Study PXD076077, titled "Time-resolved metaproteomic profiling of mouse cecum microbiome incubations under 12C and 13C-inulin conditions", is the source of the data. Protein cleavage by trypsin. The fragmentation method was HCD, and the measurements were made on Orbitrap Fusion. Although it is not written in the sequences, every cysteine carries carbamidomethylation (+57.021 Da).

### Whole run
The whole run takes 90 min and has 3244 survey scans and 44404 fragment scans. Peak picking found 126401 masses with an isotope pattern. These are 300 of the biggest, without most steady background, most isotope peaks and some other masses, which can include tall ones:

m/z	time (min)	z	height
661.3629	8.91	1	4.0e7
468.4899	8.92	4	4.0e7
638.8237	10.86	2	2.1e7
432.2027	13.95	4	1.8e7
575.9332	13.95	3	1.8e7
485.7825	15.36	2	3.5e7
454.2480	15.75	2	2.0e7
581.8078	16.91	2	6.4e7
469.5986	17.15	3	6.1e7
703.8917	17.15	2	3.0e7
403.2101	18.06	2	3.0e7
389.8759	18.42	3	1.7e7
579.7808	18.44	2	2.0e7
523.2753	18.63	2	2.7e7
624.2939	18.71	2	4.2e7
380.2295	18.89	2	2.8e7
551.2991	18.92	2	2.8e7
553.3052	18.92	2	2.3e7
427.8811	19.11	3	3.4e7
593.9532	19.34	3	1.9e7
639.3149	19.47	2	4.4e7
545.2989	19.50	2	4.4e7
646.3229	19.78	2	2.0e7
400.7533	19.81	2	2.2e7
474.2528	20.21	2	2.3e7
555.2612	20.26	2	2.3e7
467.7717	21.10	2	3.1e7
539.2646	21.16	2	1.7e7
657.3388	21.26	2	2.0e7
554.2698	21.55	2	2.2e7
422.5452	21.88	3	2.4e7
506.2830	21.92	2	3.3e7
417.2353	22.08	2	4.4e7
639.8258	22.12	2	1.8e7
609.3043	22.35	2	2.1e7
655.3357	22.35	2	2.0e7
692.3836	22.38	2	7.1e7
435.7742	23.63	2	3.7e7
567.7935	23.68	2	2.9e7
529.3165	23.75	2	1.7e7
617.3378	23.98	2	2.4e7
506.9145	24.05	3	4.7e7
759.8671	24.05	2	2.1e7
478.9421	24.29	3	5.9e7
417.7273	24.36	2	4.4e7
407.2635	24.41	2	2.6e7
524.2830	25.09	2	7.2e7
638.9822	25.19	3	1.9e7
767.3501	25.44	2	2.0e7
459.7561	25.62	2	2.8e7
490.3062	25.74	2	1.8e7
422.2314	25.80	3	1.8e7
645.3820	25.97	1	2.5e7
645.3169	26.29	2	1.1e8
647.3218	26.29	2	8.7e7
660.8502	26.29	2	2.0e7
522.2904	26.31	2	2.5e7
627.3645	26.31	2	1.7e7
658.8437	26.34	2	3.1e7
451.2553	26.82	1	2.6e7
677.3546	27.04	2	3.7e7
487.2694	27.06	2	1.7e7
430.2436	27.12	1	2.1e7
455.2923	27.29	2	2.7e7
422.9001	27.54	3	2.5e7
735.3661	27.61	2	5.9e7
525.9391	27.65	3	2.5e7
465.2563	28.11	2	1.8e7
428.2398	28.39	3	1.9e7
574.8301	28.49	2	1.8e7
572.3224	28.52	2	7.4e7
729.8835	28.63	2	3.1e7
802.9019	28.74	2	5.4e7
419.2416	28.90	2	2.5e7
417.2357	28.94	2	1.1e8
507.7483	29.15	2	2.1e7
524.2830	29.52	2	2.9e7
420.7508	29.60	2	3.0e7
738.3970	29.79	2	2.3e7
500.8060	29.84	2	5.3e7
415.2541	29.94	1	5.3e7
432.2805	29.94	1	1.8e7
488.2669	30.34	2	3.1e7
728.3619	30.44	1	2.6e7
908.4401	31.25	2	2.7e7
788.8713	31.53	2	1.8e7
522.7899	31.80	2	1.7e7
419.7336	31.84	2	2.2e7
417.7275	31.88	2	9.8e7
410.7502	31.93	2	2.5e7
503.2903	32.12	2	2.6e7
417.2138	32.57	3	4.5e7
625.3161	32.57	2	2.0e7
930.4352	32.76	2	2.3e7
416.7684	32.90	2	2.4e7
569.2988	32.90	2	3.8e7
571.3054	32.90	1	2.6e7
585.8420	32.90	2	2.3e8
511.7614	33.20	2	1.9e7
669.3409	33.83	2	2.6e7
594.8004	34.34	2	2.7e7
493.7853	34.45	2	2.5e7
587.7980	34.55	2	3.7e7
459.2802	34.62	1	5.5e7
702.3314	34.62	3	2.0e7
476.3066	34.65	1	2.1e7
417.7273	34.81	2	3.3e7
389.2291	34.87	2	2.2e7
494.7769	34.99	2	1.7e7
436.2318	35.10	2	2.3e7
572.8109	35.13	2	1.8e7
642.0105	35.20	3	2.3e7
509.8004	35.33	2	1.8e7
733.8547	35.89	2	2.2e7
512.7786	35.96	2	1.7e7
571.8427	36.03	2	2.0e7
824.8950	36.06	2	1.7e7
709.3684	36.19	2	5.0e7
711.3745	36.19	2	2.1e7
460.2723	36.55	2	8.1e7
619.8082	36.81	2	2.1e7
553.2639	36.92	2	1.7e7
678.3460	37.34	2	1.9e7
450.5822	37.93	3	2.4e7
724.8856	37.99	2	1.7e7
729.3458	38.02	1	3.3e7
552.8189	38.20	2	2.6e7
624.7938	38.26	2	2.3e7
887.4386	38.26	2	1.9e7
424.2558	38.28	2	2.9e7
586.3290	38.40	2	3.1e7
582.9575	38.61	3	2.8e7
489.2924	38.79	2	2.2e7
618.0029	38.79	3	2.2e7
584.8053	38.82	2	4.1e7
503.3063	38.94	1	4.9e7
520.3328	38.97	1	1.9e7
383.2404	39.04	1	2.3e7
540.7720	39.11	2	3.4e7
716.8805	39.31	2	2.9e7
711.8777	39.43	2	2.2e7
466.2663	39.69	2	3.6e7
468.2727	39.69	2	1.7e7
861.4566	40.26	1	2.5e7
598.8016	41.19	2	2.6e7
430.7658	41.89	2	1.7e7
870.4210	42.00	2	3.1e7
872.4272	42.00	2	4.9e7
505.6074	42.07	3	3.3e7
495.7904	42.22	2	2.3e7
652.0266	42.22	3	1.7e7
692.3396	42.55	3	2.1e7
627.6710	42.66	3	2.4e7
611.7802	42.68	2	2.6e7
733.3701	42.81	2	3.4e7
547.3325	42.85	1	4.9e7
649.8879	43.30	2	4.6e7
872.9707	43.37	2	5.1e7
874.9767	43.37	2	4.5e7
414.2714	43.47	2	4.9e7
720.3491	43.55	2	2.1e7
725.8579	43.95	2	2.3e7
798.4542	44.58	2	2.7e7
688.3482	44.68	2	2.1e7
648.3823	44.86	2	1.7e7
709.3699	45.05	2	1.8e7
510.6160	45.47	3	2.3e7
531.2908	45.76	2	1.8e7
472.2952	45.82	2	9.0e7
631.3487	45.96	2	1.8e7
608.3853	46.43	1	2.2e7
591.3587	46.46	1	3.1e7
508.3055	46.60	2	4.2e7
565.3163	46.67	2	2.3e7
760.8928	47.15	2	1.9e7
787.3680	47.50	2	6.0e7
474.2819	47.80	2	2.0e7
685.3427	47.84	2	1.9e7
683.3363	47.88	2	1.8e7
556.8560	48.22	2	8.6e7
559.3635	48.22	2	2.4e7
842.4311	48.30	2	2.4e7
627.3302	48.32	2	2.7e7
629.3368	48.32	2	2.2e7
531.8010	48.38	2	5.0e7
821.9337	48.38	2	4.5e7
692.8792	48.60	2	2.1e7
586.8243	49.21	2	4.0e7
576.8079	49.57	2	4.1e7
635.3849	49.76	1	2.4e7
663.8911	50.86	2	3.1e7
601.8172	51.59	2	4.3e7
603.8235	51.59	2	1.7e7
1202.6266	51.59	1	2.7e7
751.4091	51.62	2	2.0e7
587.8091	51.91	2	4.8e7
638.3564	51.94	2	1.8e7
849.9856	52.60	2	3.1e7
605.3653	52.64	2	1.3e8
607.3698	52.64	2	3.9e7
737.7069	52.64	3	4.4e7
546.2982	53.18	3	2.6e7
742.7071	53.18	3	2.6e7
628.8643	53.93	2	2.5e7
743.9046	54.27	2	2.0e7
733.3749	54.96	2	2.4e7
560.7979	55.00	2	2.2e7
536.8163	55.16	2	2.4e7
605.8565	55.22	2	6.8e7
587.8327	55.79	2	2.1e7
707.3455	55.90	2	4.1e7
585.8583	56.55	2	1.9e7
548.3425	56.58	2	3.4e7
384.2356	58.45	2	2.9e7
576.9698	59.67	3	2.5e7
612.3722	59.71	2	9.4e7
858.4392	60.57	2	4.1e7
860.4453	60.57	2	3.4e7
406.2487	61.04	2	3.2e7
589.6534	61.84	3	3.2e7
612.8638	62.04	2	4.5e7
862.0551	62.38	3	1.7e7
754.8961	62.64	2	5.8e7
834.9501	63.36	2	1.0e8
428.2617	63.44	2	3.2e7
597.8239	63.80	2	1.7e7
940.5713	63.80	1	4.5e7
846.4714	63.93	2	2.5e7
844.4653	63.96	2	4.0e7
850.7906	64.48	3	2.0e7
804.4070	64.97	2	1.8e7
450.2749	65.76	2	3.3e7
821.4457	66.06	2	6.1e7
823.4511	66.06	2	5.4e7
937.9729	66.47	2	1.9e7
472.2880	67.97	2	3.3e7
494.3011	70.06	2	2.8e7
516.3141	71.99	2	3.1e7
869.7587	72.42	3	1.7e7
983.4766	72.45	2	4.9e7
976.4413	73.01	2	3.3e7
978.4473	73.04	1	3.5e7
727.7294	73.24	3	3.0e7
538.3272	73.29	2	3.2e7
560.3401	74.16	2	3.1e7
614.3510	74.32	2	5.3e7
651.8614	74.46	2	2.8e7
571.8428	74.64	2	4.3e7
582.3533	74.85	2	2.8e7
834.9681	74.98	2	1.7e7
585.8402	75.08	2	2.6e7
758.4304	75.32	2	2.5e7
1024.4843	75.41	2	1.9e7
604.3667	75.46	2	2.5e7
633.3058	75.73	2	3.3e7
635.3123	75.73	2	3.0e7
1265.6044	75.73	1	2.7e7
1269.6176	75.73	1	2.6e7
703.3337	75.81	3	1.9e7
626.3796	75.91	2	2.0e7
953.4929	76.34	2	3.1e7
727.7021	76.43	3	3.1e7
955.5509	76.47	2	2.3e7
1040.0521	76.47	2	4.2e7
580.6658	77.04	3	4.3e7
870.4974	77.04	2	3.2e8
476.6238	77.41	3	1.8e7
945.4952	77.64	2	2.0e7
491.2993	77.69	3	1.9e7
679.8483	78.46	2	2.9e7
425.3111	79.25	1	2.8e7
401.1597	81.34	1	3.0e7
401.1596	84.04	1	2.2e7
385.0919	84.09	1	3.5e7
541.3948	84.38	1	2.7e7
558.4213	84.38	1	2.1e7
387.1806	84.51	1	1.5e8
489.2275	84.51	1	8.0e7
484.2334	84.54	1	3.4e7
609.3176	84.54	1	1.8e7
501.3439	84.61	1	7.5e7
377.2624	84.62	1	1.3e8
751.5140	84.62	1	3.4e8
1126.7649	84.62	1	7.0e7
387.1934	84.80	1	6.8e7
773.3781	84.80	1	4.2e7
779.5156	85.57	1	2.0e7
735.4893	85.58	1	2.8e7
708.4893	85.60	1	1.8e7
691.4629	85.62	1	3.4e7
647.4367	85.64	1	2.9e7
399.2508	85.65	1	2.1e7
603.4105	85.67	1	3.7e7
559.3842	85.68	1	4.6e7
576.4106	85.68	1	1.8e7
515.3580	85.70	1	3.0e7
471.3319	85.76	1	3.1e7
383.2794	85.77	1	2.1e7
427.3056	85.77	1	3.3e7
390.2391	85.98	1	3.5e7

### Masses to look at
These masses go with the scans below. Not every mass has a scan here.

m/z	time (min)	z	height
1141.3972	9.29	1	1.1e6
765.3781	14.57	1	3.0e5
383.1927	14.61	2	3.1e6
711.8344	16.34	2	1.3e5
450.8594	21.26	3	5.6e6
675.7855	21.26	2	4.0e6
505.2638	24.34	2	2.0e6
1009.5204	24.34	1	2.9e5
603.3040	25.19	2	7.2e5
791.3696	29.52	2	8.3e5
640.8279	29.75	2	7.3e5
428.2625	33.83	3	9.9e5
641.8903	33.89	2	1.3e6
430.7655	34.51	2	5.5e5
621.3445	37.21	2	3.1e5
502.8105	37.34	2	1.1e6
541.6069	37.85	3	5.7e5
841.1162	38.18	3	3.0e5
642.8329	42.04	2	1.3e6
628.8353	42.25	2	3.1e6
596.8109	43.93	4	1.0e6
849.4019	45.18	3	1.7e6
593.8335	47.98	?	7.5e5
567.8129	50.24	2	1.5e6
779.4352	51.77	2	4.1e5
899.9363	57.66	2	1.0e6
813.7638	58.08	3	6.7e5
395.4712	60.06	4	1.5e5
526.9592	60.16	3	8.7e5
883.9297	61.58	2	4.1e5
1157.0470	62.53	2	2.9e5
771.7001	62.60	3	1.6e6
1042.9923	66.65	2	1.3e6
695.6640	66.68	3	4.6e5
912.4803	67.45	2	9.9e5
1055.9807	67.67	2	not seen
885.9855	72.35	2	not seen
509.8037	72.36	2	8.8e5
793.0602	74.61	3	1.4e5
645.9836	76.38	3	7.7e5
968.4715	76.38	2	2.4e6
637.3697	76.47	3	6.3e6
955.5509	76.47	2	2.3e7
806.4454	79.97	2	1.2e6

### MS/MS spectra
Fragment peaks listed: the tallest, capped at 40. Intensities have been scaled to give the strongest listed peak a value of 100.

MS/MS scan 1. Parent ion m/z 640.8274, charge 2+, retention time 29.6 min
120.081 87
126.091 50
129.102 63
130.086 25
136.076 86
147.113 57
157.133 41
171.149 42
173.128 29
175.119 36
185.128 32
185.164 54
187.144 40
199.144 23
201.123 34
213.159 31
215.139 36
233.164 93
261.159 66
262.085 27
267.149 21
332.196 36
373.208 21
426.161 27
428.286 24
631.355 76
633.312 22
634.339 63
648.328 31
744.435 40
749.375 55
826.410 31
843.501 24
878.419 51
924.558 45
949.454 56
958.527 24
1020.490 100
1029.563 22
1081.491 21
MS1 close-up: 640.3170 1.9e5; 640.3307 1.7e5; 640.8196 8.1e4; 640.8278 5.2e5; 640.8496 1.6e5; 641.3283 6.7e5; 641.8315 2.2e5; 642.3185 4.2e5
First choice: LFAAETASDVTR [confident, 99%]
Identified fragments: 120.081 = imm F | 175.119 = y1+ | 233.164 = a2+ | 261.159 = b2+ | 332.196 = b3+ | 648.328 = y6+ | 749.375 = y7+ | 878.419 = y8+ | 949.454 = y9+ | 1020.490 = y10+

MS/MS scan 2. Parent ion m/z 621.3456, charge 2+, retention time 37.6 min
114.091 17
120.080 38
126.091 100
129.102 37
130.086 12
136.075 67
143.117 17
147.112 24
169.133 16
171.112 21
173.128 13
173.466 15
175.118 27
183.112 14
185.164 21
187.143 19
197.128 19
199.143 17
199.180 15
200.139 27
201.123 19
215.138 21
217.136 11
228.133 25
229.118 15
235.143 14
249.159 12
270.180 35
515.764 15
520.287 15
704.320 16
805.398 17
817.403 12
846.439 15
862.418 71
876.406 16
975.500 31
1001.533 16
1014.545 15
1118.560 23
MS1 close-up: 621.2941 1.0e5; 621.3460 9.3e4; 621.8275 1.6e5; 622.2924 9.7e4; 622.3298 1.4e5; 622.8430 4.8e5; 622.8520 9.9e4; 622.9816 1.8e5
First choice: no confident match

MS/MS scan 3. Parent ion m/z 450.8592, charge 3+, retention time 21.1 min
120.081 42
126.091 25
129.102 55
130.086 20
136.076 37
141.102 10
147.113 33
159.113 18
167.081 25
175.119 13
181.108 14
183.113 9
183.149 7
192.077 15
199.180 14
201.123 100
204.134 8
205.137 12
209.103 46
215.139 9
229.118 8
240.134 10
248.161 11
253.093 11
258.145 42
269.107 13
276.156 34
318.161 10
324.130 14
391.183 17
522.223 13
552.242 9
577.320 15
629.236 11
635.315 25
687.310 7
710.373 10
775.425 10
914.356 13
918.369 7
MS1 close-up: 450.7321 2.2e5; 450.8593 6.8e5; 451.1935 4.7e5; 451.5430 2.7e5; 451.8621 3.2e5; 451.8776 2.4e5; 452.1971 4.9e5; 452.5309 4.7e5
First choice: DLAHDYNMDEK [confident, 99%]
Identified fragments: 129.102 = y1-H2O+ | 130.086 = y1-NH3+ | 136.076 = imm Y | 147.113 = y1+ | 181.108 = internal AH-CO | 201.123 = a2+ | 209.103 = internal AH | 229.118 = b2+ | 253.093 = internal HD | 258.145 = y2-H2O+ | 276.156 = y2+ | 324.130 = internal AHD | 391.183 = y3+ | 522.223 = y4+ | 552.242 = b5+ | 914.356 = y7+

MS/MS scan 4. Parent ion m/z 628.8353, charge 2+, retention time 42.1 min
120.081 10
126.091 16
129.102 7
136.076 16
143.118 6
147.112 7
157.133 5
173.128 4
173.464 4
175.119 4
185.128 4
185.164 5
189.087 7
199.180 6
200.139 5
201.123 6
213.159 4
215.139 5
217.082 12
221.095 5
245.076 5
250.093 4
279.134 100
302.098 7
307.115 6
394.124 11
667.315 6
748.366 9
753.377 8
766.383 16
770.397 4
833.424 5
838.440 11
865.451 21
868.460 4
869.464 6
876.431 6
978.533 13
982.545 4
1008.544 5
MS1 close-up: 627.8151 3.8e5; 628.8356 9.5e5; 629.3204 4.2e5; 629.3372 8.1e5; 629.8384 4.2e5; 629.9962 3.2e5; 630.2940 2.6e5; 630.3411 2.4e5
First choice: ASAHSVNVVIPY [leaning, 80%]
Identified fragments: 136.076 = imm Y | 185.164 = internal VI-CO | 213.159 = internal VI | 279.134 = y2+ | 667.315 = b7+ | 748.366 = b8-H2O+ | 766.383 = b8+ | 865.451 = b9+ | 978.533 = b10+

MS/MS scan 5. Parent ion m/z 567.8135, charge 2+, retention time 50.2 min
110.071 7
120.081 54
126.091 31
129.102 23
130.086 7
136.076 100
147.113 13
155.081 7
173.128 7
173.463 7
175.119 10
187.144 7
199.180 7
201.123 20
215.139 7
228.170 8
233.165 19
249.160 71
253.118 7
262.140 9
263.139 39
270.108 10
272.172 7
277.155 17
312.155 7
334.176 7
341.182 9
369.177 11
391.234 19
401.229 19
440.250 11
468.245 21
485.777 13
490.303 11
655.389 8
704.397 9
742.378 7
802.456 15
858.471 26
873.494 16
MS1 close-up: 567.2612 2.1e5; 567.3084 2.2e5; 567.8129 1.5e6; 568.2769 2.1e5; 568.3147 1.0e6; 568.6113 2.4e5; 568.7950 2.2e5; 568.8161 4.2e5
First choice: LYGPDVVKPF [confident, 99%]
Identified fragments: 120.081 = imm F | 136.076 = imm Y | 155.081 = internal GP | 228.170 = internal VK | 249.160 = a2+ | 263.139 = y2+ | 270.108 = internal GPD | 277.155 = b2+ | 312.155 = internal PDV | 334.176 = b3+ | 369.177 = internal GPDV | 391.234 = y3+ | 401.229 = y7++ | 490.303 = y4+ | 704.397 = y6+ | 858.471 = y8+

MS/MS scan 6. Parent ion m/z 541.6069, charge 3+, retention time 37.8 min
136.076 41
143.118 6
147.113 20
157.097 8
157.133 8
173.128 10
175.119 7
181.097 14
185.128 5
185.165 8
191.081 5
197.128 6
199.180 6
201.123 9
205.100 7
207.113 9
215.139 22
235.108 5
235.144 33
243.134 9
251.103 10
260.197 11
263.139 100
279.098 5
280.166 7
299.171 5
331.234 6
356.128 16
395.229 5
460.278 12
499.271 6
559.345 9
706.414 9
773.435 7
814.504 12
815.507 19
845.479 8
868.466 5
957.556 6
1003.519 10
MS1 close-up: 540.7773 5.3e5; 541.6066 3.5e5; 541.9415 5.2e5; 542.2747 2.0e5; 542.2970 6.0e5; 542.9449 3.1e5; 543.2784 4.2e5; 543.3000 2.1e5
First choice: LEDYVTEHNYVLK [fairly confident, 90%]
Identified fragments: 136.076 = imm Y | 147.113 = y1+ | 215.139 = a2+ | 243.134 = b2+ | 260.197 = y2+ | 773.435 = y6+ | 1003.519 = y8+

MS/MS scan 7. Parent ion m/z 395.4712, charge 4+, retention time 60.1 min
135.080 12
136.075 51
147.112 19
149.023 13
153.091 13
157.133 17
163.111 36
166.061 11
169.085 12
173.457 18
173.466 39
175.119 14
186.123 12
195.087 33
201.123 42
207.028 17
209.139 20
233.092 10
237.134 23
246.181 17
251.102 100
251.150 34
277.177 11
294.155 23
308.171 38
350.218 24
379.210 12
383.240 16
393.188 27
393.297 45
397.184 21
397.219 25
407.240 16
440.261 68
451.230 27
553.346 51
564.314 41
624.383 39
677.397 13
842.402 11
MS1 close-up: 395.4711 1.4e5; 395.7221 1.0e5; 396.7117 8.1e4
First choice: DYIHVVDLAIGHVK [leaning, 75%]; DYIHVVDLALGHVK [doubtful, 20%]
The I/L forms fit the peaks equally well.
Identified fragments, taking the likeliest candidate: 136.075 = imm Y | 147.112 = y1+ | 246.181 = y2+ | 251.102 = a2+ | 277.177 = y5++ | 294.155 = internal GHV | 308.171 = internal IGH | 350.218 = internal IHV | 379.210 = internal AIGH | 383.240 = y3+ | 407.240 = internal IGHV | 440.261 = y4+ | 451.230 = internal HVVD | 553.346 = y5+ | 624.383 = y6+ | 842.402 = b7+

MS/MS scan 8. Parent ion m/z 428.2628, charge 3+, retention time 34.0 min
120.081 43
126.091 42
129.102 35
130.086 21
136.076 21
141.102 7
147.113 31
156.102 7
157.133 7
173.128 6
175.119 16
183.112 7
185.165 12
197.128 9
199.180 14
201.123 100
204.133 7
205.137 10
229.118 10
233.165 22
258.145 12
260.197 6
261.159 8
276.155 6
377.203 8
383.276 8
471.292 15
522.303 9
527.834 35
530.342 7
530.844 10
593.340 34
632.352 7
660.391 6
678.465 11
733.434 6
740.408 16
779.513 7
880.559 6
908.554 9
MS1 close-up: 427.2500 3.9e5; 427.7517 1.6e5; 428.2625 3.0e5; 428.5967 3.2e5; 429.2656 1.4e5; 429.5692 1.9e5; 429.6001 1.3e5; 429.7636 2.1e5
First choice: DIILRPVVTEK [confident, 99%]
Identified fragments: 129.102 = y1-H2O+ | 130.086 = y1-NH3+ | 147.113 = y1+ | 201.123 = a2+ | 229.118 = b2+ | 258.145 = y2-H2O+ | 276.155 = y2+ | 377.203 = y3+ | 383.276 = internal ILR | 471.292 = y8++ | 527.834 = y9++

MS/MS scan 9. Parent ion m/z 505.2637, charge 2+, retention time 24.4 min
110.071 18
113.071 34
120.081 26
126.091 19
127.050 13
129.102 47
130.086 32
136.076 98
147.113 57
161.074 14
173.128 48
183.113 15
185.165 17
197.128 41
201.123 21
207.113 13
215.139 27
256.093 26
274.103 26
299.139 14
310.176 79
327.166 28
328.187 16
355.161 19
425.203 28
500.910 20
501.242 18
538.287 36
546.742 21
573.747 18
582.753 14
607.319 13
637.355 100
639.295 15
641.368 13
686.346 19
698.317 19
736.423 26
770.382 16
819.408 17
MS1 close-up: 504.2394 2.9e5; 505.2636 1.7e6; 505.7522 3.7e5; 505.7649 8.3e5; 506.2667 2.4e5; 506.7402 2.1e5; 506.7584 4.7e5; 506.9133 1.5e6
First choice: GDTVVIDYK [confident, 99%]
Identified fragments: 129.102 = y1-H2O+ | 130.086 = y1-NH3+ | 136.076 = imm Y | 147.113 = y1+ | 173.128 = internal TV-CO | 183.113 = internal TV-H2O | 201.123 = internal TV | 256.093 = b3-H2O+ | 274.103 = b3+ | 310.176 = y2+ | 328.187 = internal VID | 355.161 = b4-H2O+ | 425.203 = y3+ | 538.287 = y4+ | 637.355 = y5+ | 736.423 = y6+

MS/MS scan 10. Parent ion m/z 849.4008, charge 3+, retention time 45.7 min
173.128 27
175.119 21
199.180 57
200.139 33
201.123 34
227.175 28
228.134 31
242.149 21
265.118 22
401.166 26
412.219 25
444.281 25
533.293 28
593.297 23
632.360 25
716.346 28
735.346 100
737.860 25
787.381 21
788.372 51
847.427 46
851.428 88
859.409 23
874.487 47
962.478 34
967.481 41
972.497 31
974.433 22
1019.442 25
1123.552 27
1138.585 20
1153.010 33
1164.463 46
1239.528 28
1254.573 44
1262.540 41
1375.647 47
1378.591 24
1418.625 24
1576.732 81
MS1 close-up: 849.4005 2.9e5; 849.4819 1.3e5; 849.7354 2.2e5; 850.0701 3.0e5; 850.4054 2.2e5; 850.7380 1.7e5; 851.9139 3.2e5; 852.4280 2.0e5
First choice: KIEDISGFTHGVGWCAPQQGACK [tentative, 55%]; EIKDISGFTHGVGWCAPQQGACK [doubtful, 15%]; EVKD[Methyl]ISGFTHGVGWCAPQQGACK [doubtful, 10%]; E[Methyl]VKDISGFTHGVGWCAPQQGACK [doubtful, 5%]
Identified fragments, taking the likeliest candidate: 593.297 = b11++ | 788.372 = y7+ | 859.409 = y8+ | 974.433 = y18++ | 1019.442 = y9+ | 1153.010 = y21++ | 1262.540 = y11+ | 1418.625 = y13+

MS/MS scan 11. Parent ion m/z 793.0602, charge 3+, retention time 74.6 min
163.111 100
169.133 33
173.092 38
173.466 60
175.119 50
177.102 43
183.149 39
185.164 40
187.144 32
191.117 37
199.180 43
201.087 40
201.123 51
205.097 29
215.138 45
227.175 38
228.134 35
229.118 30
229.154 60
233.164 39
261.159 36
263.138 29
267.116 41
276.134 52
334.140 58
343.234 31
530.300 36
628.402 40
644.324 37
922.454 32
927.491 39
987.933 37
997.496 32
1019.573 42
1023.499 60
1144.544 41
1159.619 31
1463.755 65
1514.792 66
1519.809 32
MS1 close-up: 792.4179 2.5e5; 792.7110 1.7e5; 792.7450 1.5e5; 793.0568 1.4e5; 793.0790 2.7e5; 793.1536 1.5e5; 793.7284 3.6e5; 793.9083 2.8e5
First choice: unassigned

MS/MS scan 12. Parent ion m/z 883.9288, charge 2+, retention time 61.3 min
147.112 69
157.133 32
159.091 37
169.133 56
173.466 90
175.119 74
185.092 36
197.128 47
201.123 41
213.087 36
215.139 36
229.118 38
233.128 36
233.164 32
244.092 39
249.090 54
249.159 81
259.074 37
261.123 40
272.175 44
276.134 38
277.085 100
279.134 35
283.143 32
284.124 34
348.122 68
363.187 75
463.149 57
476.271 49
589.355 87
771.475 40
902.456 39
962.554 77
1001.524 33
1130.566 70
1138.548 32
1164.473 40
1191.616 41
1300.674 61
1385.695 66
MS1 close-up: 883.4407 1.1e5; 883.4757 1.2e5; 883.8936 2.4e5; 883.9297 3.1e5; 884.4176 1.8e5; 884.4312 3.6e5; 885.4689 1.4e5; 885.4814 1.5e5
First choice: M[Oxidation]EADLDNPYILITDK [confident, 99%]
Identified fragments: 147.112 = y1+ | 213.087 = b2-CH4SO+ | 249.090 = a2+ | 259.074 = b2-H2O+ | 277.085 = b2+ | 284.124 = b3-CH4SO+ | 348.122 = b3+ | 363.187 = y3+ | 463.149 = b4+ | 476.271 = y4+ | 589.355 = y5+ | 962.554 = y8+ | 1191.616 = y10+

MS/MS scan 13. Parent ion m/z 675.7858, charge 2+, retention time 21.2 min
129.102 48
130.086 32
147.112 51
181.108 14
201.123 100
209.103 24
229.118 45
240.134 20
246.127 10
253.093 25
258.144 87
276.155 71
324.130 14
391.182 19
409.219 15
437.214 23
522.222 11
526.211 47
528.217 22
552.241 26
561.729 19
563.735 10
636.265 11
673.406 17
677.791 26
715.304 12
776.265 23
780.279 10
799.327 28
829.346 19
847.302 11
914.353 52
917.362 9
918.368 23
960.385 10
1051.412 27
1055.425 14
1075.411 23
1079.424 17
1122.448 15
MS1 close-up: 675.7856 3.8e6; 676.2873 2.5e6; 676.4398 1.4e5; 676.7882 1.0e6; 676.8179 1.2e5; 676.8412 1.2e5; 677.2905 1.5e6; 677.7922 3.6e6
Same neutral mass as scan 3, in a different charge state and at about the same time. Shared peaks include scan 3's b2+, b5+, y1+, y2+, y3+, y4+ and y7+.
First choice: DLAHDYNMDEK [confident, 99%]
Identified fragments: 129.102 = y1-H2O+ | 130.086 = y1-NH3+ | 147.112 = y1+ | 181.108 = internal AH-CO | 201.123 = a2+ | 209.103 = internal AH | 229.118 = b2+ | 253.093 = internal HD | 258.144 = y2-H2O+ | 276.155 = y2+ | 324.130 = internal AHD | 391.182 = y3+ | 409.219 = a4+ | 437.214 = b4+ | 522.222 = y4+ | 526.211 = y8++ | 552.241 = b5+ | 561.729 = y9++ | 636.265 = y5+ | 715.304 = b6+ | 799.327 = y6+ | 829.346 = b7+ | 914.353 = y7+ | 960.385 = b8+ | 1051.412 = y8+ | 1075.411 = b9+ | 1122.448 = y9+

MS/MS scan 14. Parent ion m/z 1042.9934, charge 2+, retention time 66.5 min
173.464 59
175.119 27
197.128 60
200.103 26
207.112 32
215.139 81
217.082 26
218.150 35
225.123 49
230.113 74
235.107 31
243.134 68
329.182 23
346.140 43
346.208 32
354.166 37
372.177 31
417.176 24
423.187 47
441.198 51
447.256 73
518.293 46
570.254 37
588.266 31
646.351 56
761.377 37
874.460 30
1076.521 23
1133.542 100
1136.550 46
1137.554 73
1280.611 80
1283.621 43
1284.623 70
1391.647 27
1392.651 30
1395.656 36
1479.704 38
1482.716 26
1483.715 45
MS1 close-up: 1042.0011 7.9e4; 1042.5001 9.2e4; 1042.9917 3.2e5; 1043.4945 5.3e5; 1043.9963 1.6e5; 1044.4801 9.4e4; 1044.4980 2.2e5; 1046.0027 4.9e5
First choice: ELESFAQFGSDLDQATQAK [confident, 99%]
Identified fragments: 200.103 = internal AQ | 207.112 = internal SF-CO | 215.139 = a2+ | 217.082 = internal ES | 218.150 = y2+ | 225.123 = b2-H2O+ | 230.113 = internal TQ | 235.107 = internal SF | 243.134 = b2+ | 329.182 = y3-NH3+ | 346.208 = y3+ | 354.166 = b3-H2O+ | 372.177 = b3+ | 441.198 = b4-H2O+ | 447.256 = y4+ | 518.293 = y5+ | 588.266 = b5-H2O+ | 646.351 = y6+ | 761.377 = y7+ | 874.460 = y8+ | 1076.521 = y10+ | 1133.542 = y11+ | 1280.611 = y12+ | 1391.647 = y13-NH3+ | 1392.651 = y13-NH3+ isotope | 1479.704 = y14+

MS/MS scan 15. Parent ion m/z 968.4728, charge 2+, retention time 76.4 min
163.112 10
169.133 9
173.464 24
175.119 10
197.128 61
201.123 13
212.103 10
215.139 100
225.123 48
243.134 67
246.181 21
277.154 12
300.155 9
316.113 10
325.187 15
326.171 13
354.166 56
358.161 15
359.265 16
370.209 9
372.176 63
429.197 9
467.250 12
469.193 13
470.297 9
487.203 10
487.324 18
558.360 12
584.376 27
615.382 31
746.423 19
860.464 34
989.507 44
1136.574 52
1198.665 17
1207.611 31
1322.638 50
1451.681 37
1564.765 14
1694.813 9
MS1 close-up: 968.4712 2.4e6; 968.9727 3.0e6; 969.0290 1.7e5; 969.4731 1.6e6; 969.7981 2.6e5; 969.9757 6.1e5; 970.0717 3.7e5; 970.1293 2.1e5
First choice: EIELEDAFENMGAQLVK [confident, 99%]
Identified fragments: 215.139 = a2+ | 225.123 = b2-H2O+ | 243.134 = b2+ | 246.181 = y2+ | 316.113 = internal EDA | 354.166 = b3-H2O+ | 358.161 = internal LED | 359.265 = y3+ | 370.209 = internal GAQL | 372.176 = b3+ | 429.197 = internal LEDA | 467.250 = b4-H2O+ | 470.297 = y4-NH3+ | 487.203 = internal ELED | 487.324 = y4+ | 558.360 = y5+ | 615.382 = y6+ | 746.423 = y7+ | 860.464 = y8+ | 989.507 = y9+ | 1136.574 = y10+ | 1207.611 = y11+ | 1322.638 = y12+ | 1451.681 = y13+ | 1564.765 = y14+

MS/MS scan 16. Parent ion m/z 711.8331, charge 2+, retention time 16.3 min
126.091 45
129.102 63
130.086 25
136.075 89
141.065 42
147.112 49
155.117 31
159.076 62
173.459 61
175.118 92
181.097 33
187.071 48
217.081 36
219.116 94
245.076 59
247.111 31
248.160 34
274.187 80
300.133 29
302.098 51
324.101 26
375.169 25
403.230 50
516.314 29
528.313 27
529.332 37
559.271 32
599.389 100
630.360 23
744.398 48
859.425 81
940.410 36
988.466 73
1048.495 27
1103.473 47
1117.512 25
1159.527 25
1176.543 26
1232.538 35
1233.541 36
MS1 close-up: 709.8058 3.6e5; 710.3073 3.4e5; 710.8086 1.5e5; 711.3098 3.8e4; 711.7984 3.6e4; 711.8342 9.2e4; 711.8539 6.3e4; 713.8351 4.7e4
First choice: M[Oxidation]VQEECTPALTK [fairly confident, 90%]
Identified fragments: 129.102 = y1-H2O+ | 130.086 = y1-NH3+ | 147.112 = y1+ | 219.116 = a2+ | 247.111 = b2+ | 248.160 = y2+ | 375.169 = b3+ | 529.332 = y5+ | 1048.495 = y9+ | 1159.527 = y10-NH3+ | 1176.543 = y10+

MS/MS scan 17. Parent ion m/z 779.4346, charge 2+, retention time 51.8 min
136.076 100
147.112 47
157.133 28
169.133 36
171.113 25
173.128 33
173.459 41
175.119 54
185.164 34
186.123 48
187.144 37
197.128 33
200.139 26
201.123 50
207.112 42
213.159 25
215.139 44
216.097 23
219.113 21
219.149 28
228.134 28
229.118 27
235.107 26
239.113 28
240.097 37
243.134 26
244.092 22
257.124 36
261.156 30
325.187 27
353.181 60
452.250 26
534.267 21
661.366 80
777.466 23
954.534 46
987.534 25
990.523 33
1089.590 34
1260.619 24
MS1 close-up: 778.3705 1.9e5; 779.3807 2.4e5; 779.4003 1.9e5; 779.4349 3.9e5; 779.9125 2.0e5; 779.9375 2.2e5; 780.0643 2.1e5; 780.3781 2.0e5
First choice: QQIVVTEVPFGVNK [fairly confident, 90%]
Identified fragments: 147.112 = y1+ | 239.113 = b2-H2O+ | 240.097 = b2-NH3+ | 257.124 = b2+ | 261.156 = y2+ | 353.181 = b3-NH3+ | 452.250 = b4-NH3+ | 661.366 = y6+ | 990.523 = y9+ | 1089.590 = y10+

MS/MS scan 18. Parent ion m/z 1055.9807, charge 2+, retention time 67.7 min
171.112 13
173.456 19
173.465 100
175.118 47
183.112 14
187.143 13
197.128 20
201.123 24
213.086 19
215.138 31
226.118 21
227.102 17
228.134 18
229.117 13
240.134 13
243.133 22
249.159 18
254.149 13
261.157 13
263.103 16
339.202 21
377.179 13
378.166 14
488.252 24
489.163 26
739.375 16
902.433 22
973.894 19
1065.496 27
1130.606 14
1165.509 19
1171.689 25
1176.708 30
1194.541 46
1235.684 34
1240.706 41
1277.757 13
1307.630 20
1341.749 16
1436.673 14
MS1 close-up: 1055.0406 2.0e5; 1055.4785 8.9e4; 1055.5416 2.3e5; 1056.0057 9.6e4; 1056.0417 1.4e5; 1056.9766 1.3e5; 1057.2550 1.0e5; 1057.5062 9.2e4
First choice: EIAPDM[Oxidation]EIEYYSTQFTR at M+2 [confident, 99%]
Identified fragments: 175.118 = y1+ | 215.138 = a2+ | 243.133 = b2+ | 377.179 = internal TQF | 489.163 = internal PDM[Oxidation]E | 739.375 = y6+ | 902.433 = y7+ | 1065.496 = y8+ | 1194.541 = y9+ | 1307.630 = y10+ | 1436.673 = y11+

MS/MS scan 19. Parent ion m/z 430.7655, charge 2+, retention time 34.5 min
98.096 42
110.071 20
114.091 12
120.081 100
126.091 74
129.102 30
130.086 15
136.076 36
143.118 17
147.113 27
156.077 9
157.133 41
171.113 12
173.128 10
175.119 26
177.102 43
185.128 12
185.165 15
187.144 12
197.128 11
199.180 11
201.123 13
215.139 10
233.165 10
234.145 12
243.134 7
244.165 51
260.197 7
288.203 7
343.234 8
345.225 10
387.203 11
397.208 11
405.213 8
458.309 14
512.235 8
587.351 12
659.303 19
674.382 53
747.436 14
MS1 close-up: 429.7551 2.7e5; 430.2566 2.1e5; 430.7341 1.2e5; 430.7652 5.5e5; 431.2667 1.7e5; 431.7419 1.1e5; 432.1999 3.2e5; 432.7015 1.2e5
First choice: LGFTVVPK [confident, 99%]
Identified fragments: 120.081 = imm F | 129.102 = y1-H2O+ | 130.086 = y1-NH3+ | 143.118 = a2+ | 147.113 = y1+ | 171.113 = b2+ | 244.165 = y2+ | 343.234 = y3+ | 405.213 = internal GFTV | 747.436 = y7+

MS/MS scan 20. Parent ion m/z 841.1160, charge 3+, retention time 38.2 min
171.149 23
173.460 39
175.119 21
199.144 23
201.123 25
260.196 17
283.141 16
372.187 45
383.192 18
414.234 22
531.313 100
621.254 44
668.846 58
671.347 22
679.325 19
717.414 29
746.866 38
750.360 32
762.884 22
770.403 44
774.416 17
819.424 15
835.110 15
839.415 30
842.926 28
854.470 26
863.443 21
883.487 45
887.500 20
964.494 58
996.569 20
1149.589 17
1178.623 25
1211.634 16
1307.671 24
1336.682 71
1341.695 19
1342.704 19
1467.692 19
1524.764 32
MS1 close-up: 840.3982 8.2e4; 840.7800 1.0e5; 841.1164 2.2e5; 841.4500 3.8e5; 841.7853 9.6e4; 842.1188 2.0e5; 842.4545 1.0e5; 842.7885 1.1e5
First choice: KVADADAVLISTPEQQHSVPSSLK at M+1 [fairly confident, 90%]
Identified fragments: 201.123 = internal IS | 260.196 = y2+ | 414.234 = b4+ | 531.313 = y5+ | 668.846 = y12++ | 717.414 = y7+ | 762.884 = y14++ | 770.403 = b8+ | 819.424 = y15++ | 835.110 = precursor-NH3+++ | 854.470 = y8+ | 883.487 = b9+ | 996.569 = b10+ | 1336.682 = y12+ | 1524.764 = y14+

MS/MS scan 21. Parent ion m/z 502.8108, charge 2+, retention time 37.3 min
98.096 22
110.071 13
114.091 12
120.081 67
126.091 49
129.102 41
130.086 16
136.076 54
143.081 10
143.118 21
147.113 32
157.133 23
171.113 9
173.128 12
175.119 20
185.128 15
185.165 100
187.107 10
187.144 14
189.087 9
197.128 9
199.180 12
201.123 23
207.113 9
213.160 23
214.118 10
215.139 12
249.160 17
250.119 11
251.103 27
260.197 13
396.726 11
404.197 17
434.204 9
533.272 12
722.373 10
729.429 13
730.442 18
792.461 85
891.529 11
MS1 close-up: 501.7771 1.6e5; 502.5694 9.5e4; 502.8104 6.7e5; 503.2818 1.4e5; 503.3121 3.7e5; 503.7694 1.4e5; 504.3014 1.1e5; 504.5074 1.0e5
First choice: LVGYVNVIK [confident, 99%]
Identified fragments: 129.102 = y1-H2O+ | 130.086 = y1-NH3+ | 136.076 = imm Y | 147.113 = y1+ | 185.165 = a2+ | 213.160 = b2+ | 260.197 = y2+ | 434.204 = internal GYVN | 792.461 = y7+ | 891.529 = y8+

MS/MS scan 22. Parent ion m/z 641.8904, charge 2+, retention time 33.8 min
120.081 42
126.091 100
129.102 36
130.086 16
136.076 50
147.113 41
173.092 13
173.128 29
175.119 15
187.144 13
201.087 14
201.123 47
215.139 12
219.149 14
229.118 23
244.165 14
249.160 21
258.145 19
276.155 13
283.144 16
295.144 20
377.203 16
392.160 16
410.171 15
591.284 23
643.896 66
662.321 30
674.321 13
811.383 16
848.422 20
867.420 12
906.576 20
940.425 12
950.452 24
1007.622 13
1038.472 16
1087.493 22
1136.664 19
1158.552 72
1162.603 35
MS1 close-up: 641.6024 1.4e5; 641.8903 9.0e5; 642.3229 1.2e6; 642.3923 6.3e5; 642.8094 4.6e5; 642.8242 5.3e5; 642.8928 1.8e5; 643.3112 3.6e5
Same neutral mass as scan 8, in a different charge state and at about the same time. Shared peaks include scan 8's b2+, y1+, y2+ and y3+.
First choice: DIILRPVVTEK [fairly confident, 90%]
Identified fragments: 129.102 = y1-H2O+ | 130.086 = y1-NH3+ | 147.113 = y1+ | 201.123 = a2+ | 229.118 = b2+ | 258.145 = y2-H2O+ | 276.155 = y2+ | 377.203 = y3+ | 906.576 = b8+ | 1007.622 = b9+ | 1136.664 = b10+

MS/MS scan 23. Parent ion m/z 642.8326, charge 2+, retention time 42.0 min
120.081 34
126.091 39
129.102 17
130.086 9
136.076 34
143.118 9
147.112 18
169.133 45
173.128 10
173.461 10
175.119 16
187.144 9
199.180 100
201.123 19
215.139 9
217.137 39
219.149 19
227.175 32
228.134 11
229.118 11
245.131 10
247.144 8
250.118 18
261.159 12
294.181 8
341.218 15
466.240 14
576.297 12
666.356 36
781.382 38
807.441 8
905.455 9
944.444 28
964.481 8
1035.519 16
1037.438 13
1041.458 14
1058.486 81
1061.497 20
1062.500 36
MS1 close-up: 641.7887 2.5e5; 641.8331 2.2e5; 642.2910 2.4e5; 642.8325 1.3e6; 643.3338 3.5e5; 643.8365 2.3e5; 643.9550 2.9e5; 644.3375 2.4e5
First choice: LINYDSLYQR [confident, 99%]
Identified fragments: 136.076 = imm Y | 173.128 = internal SL-CO | 175.119 = y1+ | 199.180 = a2+ | 201.123 = internal SL | 227.175 = b2+ | 228.134 = internal IN | 341.218 = b3+ | 466.240 = y3+ | 666.356 = y5+ | 781.382 = y6+ | 944.444 = y7+ | 964.481 = b8-H2O+ | 1041.458 = y8-NH3+ | 1058.486 = y8+

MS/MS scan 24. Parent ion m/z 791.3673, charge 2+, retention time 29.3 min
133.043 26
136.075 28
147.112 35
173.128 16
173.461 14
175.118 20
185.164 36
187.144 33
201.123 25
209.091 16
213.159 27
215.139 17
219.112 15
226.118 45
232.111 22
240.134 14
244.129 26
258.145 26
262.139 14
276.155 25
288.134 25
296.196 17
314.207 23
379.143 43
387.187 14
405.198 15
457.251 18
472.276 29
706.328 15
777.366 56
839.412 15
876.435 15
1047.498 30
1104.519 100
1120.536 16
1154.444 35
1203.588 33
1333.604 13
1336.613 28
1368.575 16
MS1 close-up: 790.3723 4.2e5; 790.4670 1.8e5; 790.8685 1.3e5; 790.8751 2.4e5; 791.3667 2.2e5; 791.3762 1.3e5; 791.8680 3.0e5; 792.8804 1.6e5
First choice: FACVGGNVATNAGGMR [confident, 99%]
Identified fragments: 133.043 = imm C(cam) | 175.118 = y1+ | 219.112 = b2+ | 379.143 = b3+ | 706.328 = y7+ | 777.366 = y8+ | 876.435 = y9+ | 1047.498 = y11+ | 1104.519 = y12+ | 1203.588 = y13+

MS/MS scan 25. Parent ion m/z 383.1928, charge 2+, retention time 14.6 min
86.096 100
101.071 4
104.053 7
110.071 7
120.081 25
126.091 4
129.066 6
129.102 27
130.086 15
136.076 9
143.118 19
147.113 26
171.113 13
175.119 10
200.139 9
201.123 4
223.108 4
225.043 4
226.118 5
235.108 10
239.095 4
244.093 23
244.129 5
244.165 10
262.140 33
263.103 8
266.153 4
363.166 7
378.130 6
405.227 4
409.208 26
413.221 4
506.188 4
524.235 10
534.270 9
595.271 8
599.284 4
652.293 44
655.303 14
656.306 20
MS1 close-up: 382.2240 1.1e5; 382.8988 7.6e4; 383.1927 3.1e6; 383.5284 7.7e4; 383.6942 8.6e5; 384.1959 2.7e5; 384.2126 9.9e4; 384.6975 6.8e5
First choice: IGADFDK [confident, 99%]
Identified fragments: 86.096 = imm L/I | 101.071 = internal GA-CO | 120.081 = imm F | 129.066 = internal GA | 129.102 = y1-H2O+ | 130.086 = y1-NH3+ | 143.118 = a2+ | 147.113 = y1+ | 171.113 = b2+ | 235.108 = internal DF-CO | 244.093 = internal GAD | 244.129 = y2-H2O+ | 262.140 = y2+ | 263.103 = internal DF | 378.130 = internal DFD | 409.208 = y3+ | 524.235 = y4+ | 595.271 = y5+ | 652.293 = y6+

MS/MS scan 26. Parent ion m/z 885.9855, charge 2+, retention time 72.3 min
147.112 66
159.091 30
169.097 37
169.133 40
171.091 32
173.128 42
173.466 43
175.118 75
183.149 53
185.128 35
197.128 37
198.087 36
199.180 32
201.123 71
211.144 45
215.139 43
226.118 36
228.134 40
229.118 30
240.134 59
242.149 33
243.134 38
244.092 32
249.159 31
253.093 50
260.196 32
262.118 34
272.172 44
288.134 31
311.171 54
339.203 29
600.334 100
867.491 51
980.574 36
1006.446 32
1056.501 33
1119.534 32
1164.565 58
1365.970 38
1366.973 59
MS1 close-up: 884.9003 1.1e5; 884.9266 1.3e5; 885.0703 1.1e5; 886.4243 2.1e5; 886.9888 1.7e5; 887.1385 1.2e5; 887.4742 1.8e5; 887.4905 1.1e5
First choice: ESGLGTFVLGPIPIQDK [fairly confident, 90%]
Identified fragments: 147.112 = y1+ | 600.334 = y5+ | 867.491 = y8+ | 980.574 = y9+

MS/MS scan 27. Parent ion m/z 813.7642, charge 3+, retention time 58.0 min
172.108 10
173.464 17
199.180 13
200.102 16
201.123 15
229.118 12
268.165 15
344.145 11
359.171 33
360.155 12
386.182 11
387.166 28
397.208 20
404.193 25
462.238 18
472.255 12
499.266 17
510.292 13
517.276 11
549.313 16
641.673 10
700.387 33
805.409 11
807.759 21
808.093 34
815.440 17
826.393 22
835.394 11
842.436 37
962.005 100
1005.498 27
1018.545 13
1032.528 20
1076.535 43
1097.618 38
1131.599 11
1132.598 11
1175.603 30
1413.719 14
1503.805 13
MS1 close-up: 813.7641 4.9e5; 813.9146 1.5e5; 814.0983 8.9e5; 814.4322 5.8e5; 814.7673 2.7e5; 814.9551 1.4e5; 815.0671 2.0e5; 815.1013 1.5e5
First choice: QAGFIPAVELSNDPTAKPEDIVK [fairly confident, 90%]
Identified fragments: 172.108 = a2+ | 200.102 = b2+ | 201.123 = internal LS | 229.118 = internal VE | 268.165 = internal PAV | 386.182 = b4-H2O+ | 387.166 = b4-NH3+ | 397.208 = internal PAVE | 404.193 = b4+ | 499.266 = b5-H2O+ | 510.292 = internal PAVEL | 517.276 = b5+ | 549.313 = y10++ | 700.387 = y6+ | 807.759 = precursor-H2O+++ | 808.093 = precursor-NH3+++ | 962.005 = y18++ | 1018.545 = y19++ | 1097.618 = y10+ | 1413.719 = y13+

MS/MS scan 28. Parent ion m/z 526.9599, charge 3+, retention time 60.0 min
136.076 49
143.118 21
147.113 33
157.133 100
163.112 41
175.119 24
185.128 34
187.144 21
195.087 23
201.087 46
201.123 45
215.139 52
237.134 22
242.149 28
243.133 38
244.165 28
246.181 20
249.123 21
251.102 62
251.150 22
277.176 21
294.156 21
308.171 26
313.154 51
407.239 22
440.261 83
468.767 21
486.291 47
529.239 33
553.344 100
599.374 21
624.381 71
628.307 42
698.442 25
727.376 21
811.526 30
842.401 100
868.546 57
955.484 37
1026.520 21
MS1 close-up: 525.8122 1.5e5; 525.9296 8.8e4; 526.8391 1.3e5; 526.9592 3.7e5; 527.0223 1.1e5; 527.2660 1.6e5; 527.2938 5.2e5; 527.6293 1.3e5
First choice: DYIHVVDLAIGHVK [leaning, 75%]; DYIHVVDLALGHVK [doubtful, 20%]
The I/L forms fit the peaks equally well.
Identified fragments, taking the likeliest candidate: 136.076 = imm Y | 147.113 = y1+ | 157.133 = internal LA-CO | 185.128 = internal LA | 195.087 = internal GH | 237.134 = internal HV | 242.149 = internal AIG | 246.181 = y2+ | 251.102 = a2+ | 251.150 = internal IH | 277.176 = y5++ | 294.156 = internal GHV | 308.171 = internal IGH | 407.239 = internal IGHV | 440.261 = y4+ | 529.239 = b4+ | 553.344 = y5+ | 624.381 = y6+ | 628.307 = b5+ | 727.376 = b6+ | 842.401 = b7+ | 955.484 = b8+ | 1026.520 = b9+

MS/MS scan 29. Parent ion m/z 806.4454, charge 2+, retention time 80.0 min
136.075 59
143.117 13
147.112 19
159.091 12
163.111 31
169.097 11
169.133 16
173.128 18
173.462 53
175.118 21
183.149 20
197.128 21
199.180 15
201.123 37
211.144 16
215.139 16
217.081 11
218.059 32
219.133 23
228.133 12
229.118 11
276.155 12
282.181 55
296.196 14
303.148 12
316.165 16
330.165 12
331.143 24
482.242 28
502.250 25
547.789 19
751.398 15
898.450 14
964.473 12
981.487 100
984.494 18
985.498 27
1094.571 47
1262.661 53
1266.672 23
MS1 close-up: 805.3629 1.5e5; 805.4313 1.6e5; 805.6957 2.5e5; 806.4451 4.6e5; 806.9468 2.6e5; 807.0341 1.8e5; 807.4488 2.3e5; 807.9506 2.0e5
First choice: VPVPDGSVTELVSILS [fairly confident, 90%]
Identified fragments: 169.133 = a2+ | 197.128 = b2+ | 201.123 = y2-H2O+ | 219.133 = y2+ | 296.196 = b3+ | 330.165 = internal VTE | 751.398 = b8+ | 981.487 = b10+ | 1094.571 = b11+ | 1262.661 = b13-H2O+

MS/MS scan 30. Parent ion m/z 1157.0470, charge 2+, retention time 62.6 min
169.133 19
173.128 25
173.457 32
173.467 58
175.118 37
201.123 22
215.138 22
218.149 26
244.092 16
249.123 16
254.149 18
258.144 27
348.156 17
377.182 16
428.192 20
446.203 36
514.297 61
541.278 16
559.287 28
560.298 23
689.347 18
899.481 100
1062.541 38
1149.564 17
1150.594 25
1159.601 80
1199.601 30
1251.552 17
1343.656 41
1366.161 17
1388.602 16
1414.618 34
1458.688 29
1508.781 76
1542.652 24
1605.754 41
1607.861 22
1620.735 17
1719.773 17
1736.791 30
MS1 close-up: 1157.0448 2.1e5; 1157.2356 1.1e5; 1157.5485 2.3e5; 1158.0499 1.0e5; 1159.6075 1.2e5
First choice: AGFTSIMFDGSHYPIEENVAK [confident, 99%]
Identified fragments: 201.123 = y2-NH3+ | 218.149 = y2+ | 244.092 = internal EN | 249.123 = internal FT | 377.182 = b4+ | 446.203 = b5-H2O+ | 559.287 = b6-H2O+ | 560.298 = y5+ | 689.347 = y6+ | 899.481 = y8+ | 1062.541 = y9+ | 1199.601 = y10+ | 1251.552 = b12+ | 1343.656 = y12+ | 1414.618 = b13+ | 1458.688 = y13+ | 1605.754 = y14+ | 1719.773 = y15-NH3+ | 1736.791 = y15+

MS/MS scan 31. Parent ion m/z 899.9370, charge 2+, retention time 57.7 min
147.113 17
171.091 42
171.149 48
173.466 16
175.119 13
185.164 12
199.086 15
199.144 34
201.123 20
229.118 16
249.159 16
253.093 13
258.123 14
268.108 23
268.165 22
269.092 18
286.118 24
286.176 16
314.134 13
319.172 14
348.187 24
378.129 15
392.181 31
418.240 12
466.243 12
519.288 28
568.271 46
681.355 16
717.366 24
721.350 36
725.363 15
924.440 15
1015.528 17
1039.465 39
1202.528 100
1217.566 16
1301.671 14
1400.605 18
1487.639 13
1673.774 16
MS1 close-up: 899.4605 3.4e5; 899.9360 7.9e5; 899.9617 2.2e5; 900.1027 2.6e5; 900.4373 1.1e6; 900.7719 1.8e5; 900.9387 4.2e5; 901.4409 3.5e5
First choice: LYDLVN[Deamidated]DGSVPFTNDK at M+1 [doubtful, 20%]; LYDLVNDGSVPFTNDK at M+2 [doubtful, 20%]
The extra dalton could be deamidation or an isotope peak.
Identified fragments, taking the likeliest candidate: 147.113 = y1+ | 249.159 = a2+ | 392.181 = b3+ | 721.350 = y6+

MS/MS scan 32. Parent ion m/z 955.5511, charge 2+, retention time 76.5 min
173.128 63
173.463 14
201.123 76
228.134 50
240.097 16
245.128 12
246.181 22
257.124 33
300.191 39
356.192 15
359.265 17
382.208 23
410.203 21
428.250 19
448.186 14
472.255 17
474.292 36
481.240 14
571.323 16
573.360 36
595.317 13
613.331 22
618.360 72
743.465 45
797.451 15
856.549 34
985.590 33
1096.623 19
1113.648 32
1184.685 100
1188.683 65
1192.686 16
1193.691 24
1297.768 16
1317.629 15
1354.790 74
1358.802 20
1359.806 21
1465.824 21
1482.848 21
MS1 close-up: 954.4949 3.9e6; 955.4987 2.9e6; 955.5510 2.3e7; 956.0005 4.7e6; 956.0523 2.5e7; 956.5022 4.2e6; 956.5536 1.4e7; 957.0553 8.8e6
First choice: SLVQQGIAQELGIVDIVK [confident, 99%]
Identified fragments: 173.128 = a2+ | 201.123 = b2+ | 228.134 = internal VQ | 246.181 = y2+ | 257.124 = internal QQ | 300.191 = b3+ | 356.192 = internal VQQ | 359.265 = y3+ | 428.250 = b4+ | 474.292 = y4+ | 573.360 = y5+ | 595.317 = b6-H2O+ | 613.331 = b6+ | 743.465 = y7+ | 797.451 = b8+ | 856.549 = y8+ | 985.590 = y9+ | 1096.623 = y10-NH3+ | 1113.648 = y10+ | 1184.685 = y11+ | 1297.768 = y12+ | 1354.790 = y13+ | 1465.824 = y14-NH3+ | 1482.848 = y14+

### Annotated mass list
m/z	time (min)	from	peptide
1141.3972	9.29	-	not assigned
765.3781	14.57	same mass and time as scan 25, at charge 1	IGADFDK
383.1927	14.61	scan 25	IGADFDK
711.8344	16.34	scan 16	M[Oxidation]VQEECTPALTK
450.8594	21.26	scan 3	DLAHDYNMDEK
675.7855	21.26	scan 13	DLAHDYNMDEK
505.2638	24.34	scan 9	GDTVVIDYK
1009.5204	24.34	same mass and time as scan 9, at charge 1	GDTVVIDYK
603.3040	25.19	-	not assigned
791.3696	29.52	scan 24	FACVGGNVATNAGGMR
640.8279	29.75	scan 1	LFAAETASDVTR
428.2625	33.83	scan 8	DIILRPVVTEK
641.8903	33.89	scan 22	DIILRPVVTEK
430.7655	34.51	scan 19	LGFTVVPK
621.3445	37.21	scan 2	not assigned
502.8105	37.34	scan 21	LVGYVNVIK
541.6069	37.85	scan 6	LEDYVTEHNYVLK
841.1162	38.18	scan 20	KVADADAVLISTPEQQHSVPSSLK at M+1
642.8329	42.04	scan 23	LINYDSLYQR
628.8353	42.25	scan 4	ASAHSVNVVIPY (uncertain)
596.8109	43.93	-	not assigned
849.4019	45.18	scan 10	KIEDISGFTHGVGWCAPQQGACK (uncertain)
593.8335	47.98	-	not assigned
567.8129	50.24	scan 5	LYGPDVVKPF
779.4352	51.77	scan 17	QQIVVTEVPFGVNK
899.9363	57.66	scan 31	LYDLVN[Deamidated]DGSVPFTNDK at M+1 (only a guess)
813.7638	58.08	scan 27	QAGFIPAVELSNDPTAKPEDIVK
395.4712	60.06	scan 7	DYIHVVDLAIGHVK (I or L uncertain)
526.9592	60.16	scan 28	DYIHVVDLAIGHVK (I or L uncertain)
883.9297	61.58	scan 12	M[Oxidation]EADLDNPYILITDK
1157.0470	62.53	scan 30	AGFTSIMFDGSHYPIEENVAK
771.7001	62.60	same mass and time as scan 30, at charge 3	AGFTSIMFDGSHYPIEENVAK
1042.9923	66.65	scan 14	ELESFAQFGSDLDQATQAK
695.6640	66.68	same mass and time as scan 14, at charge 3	ELESFAQFGSDLDQATQAK
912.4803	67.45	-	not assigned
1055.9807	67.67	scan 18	EIAPDM[Oxidation]EIEYYSTQFTR at M+2
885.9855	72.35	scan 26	ESGLGTFVLGPIPIQDK
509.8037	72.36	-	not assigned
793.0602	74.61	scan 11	not assigned
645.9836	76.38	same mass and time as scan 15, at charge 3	EIELEDAFENMGAQLVK
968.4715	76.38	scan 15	EIELEDAFENMGAQLVK
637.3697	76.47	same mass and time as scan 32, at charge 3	SLVQQGIAQELGIVDIVK
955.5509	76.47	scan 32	SLVQQGIAQELGIVDIVK
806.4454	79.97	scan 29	VPVPDGSVTELVSILS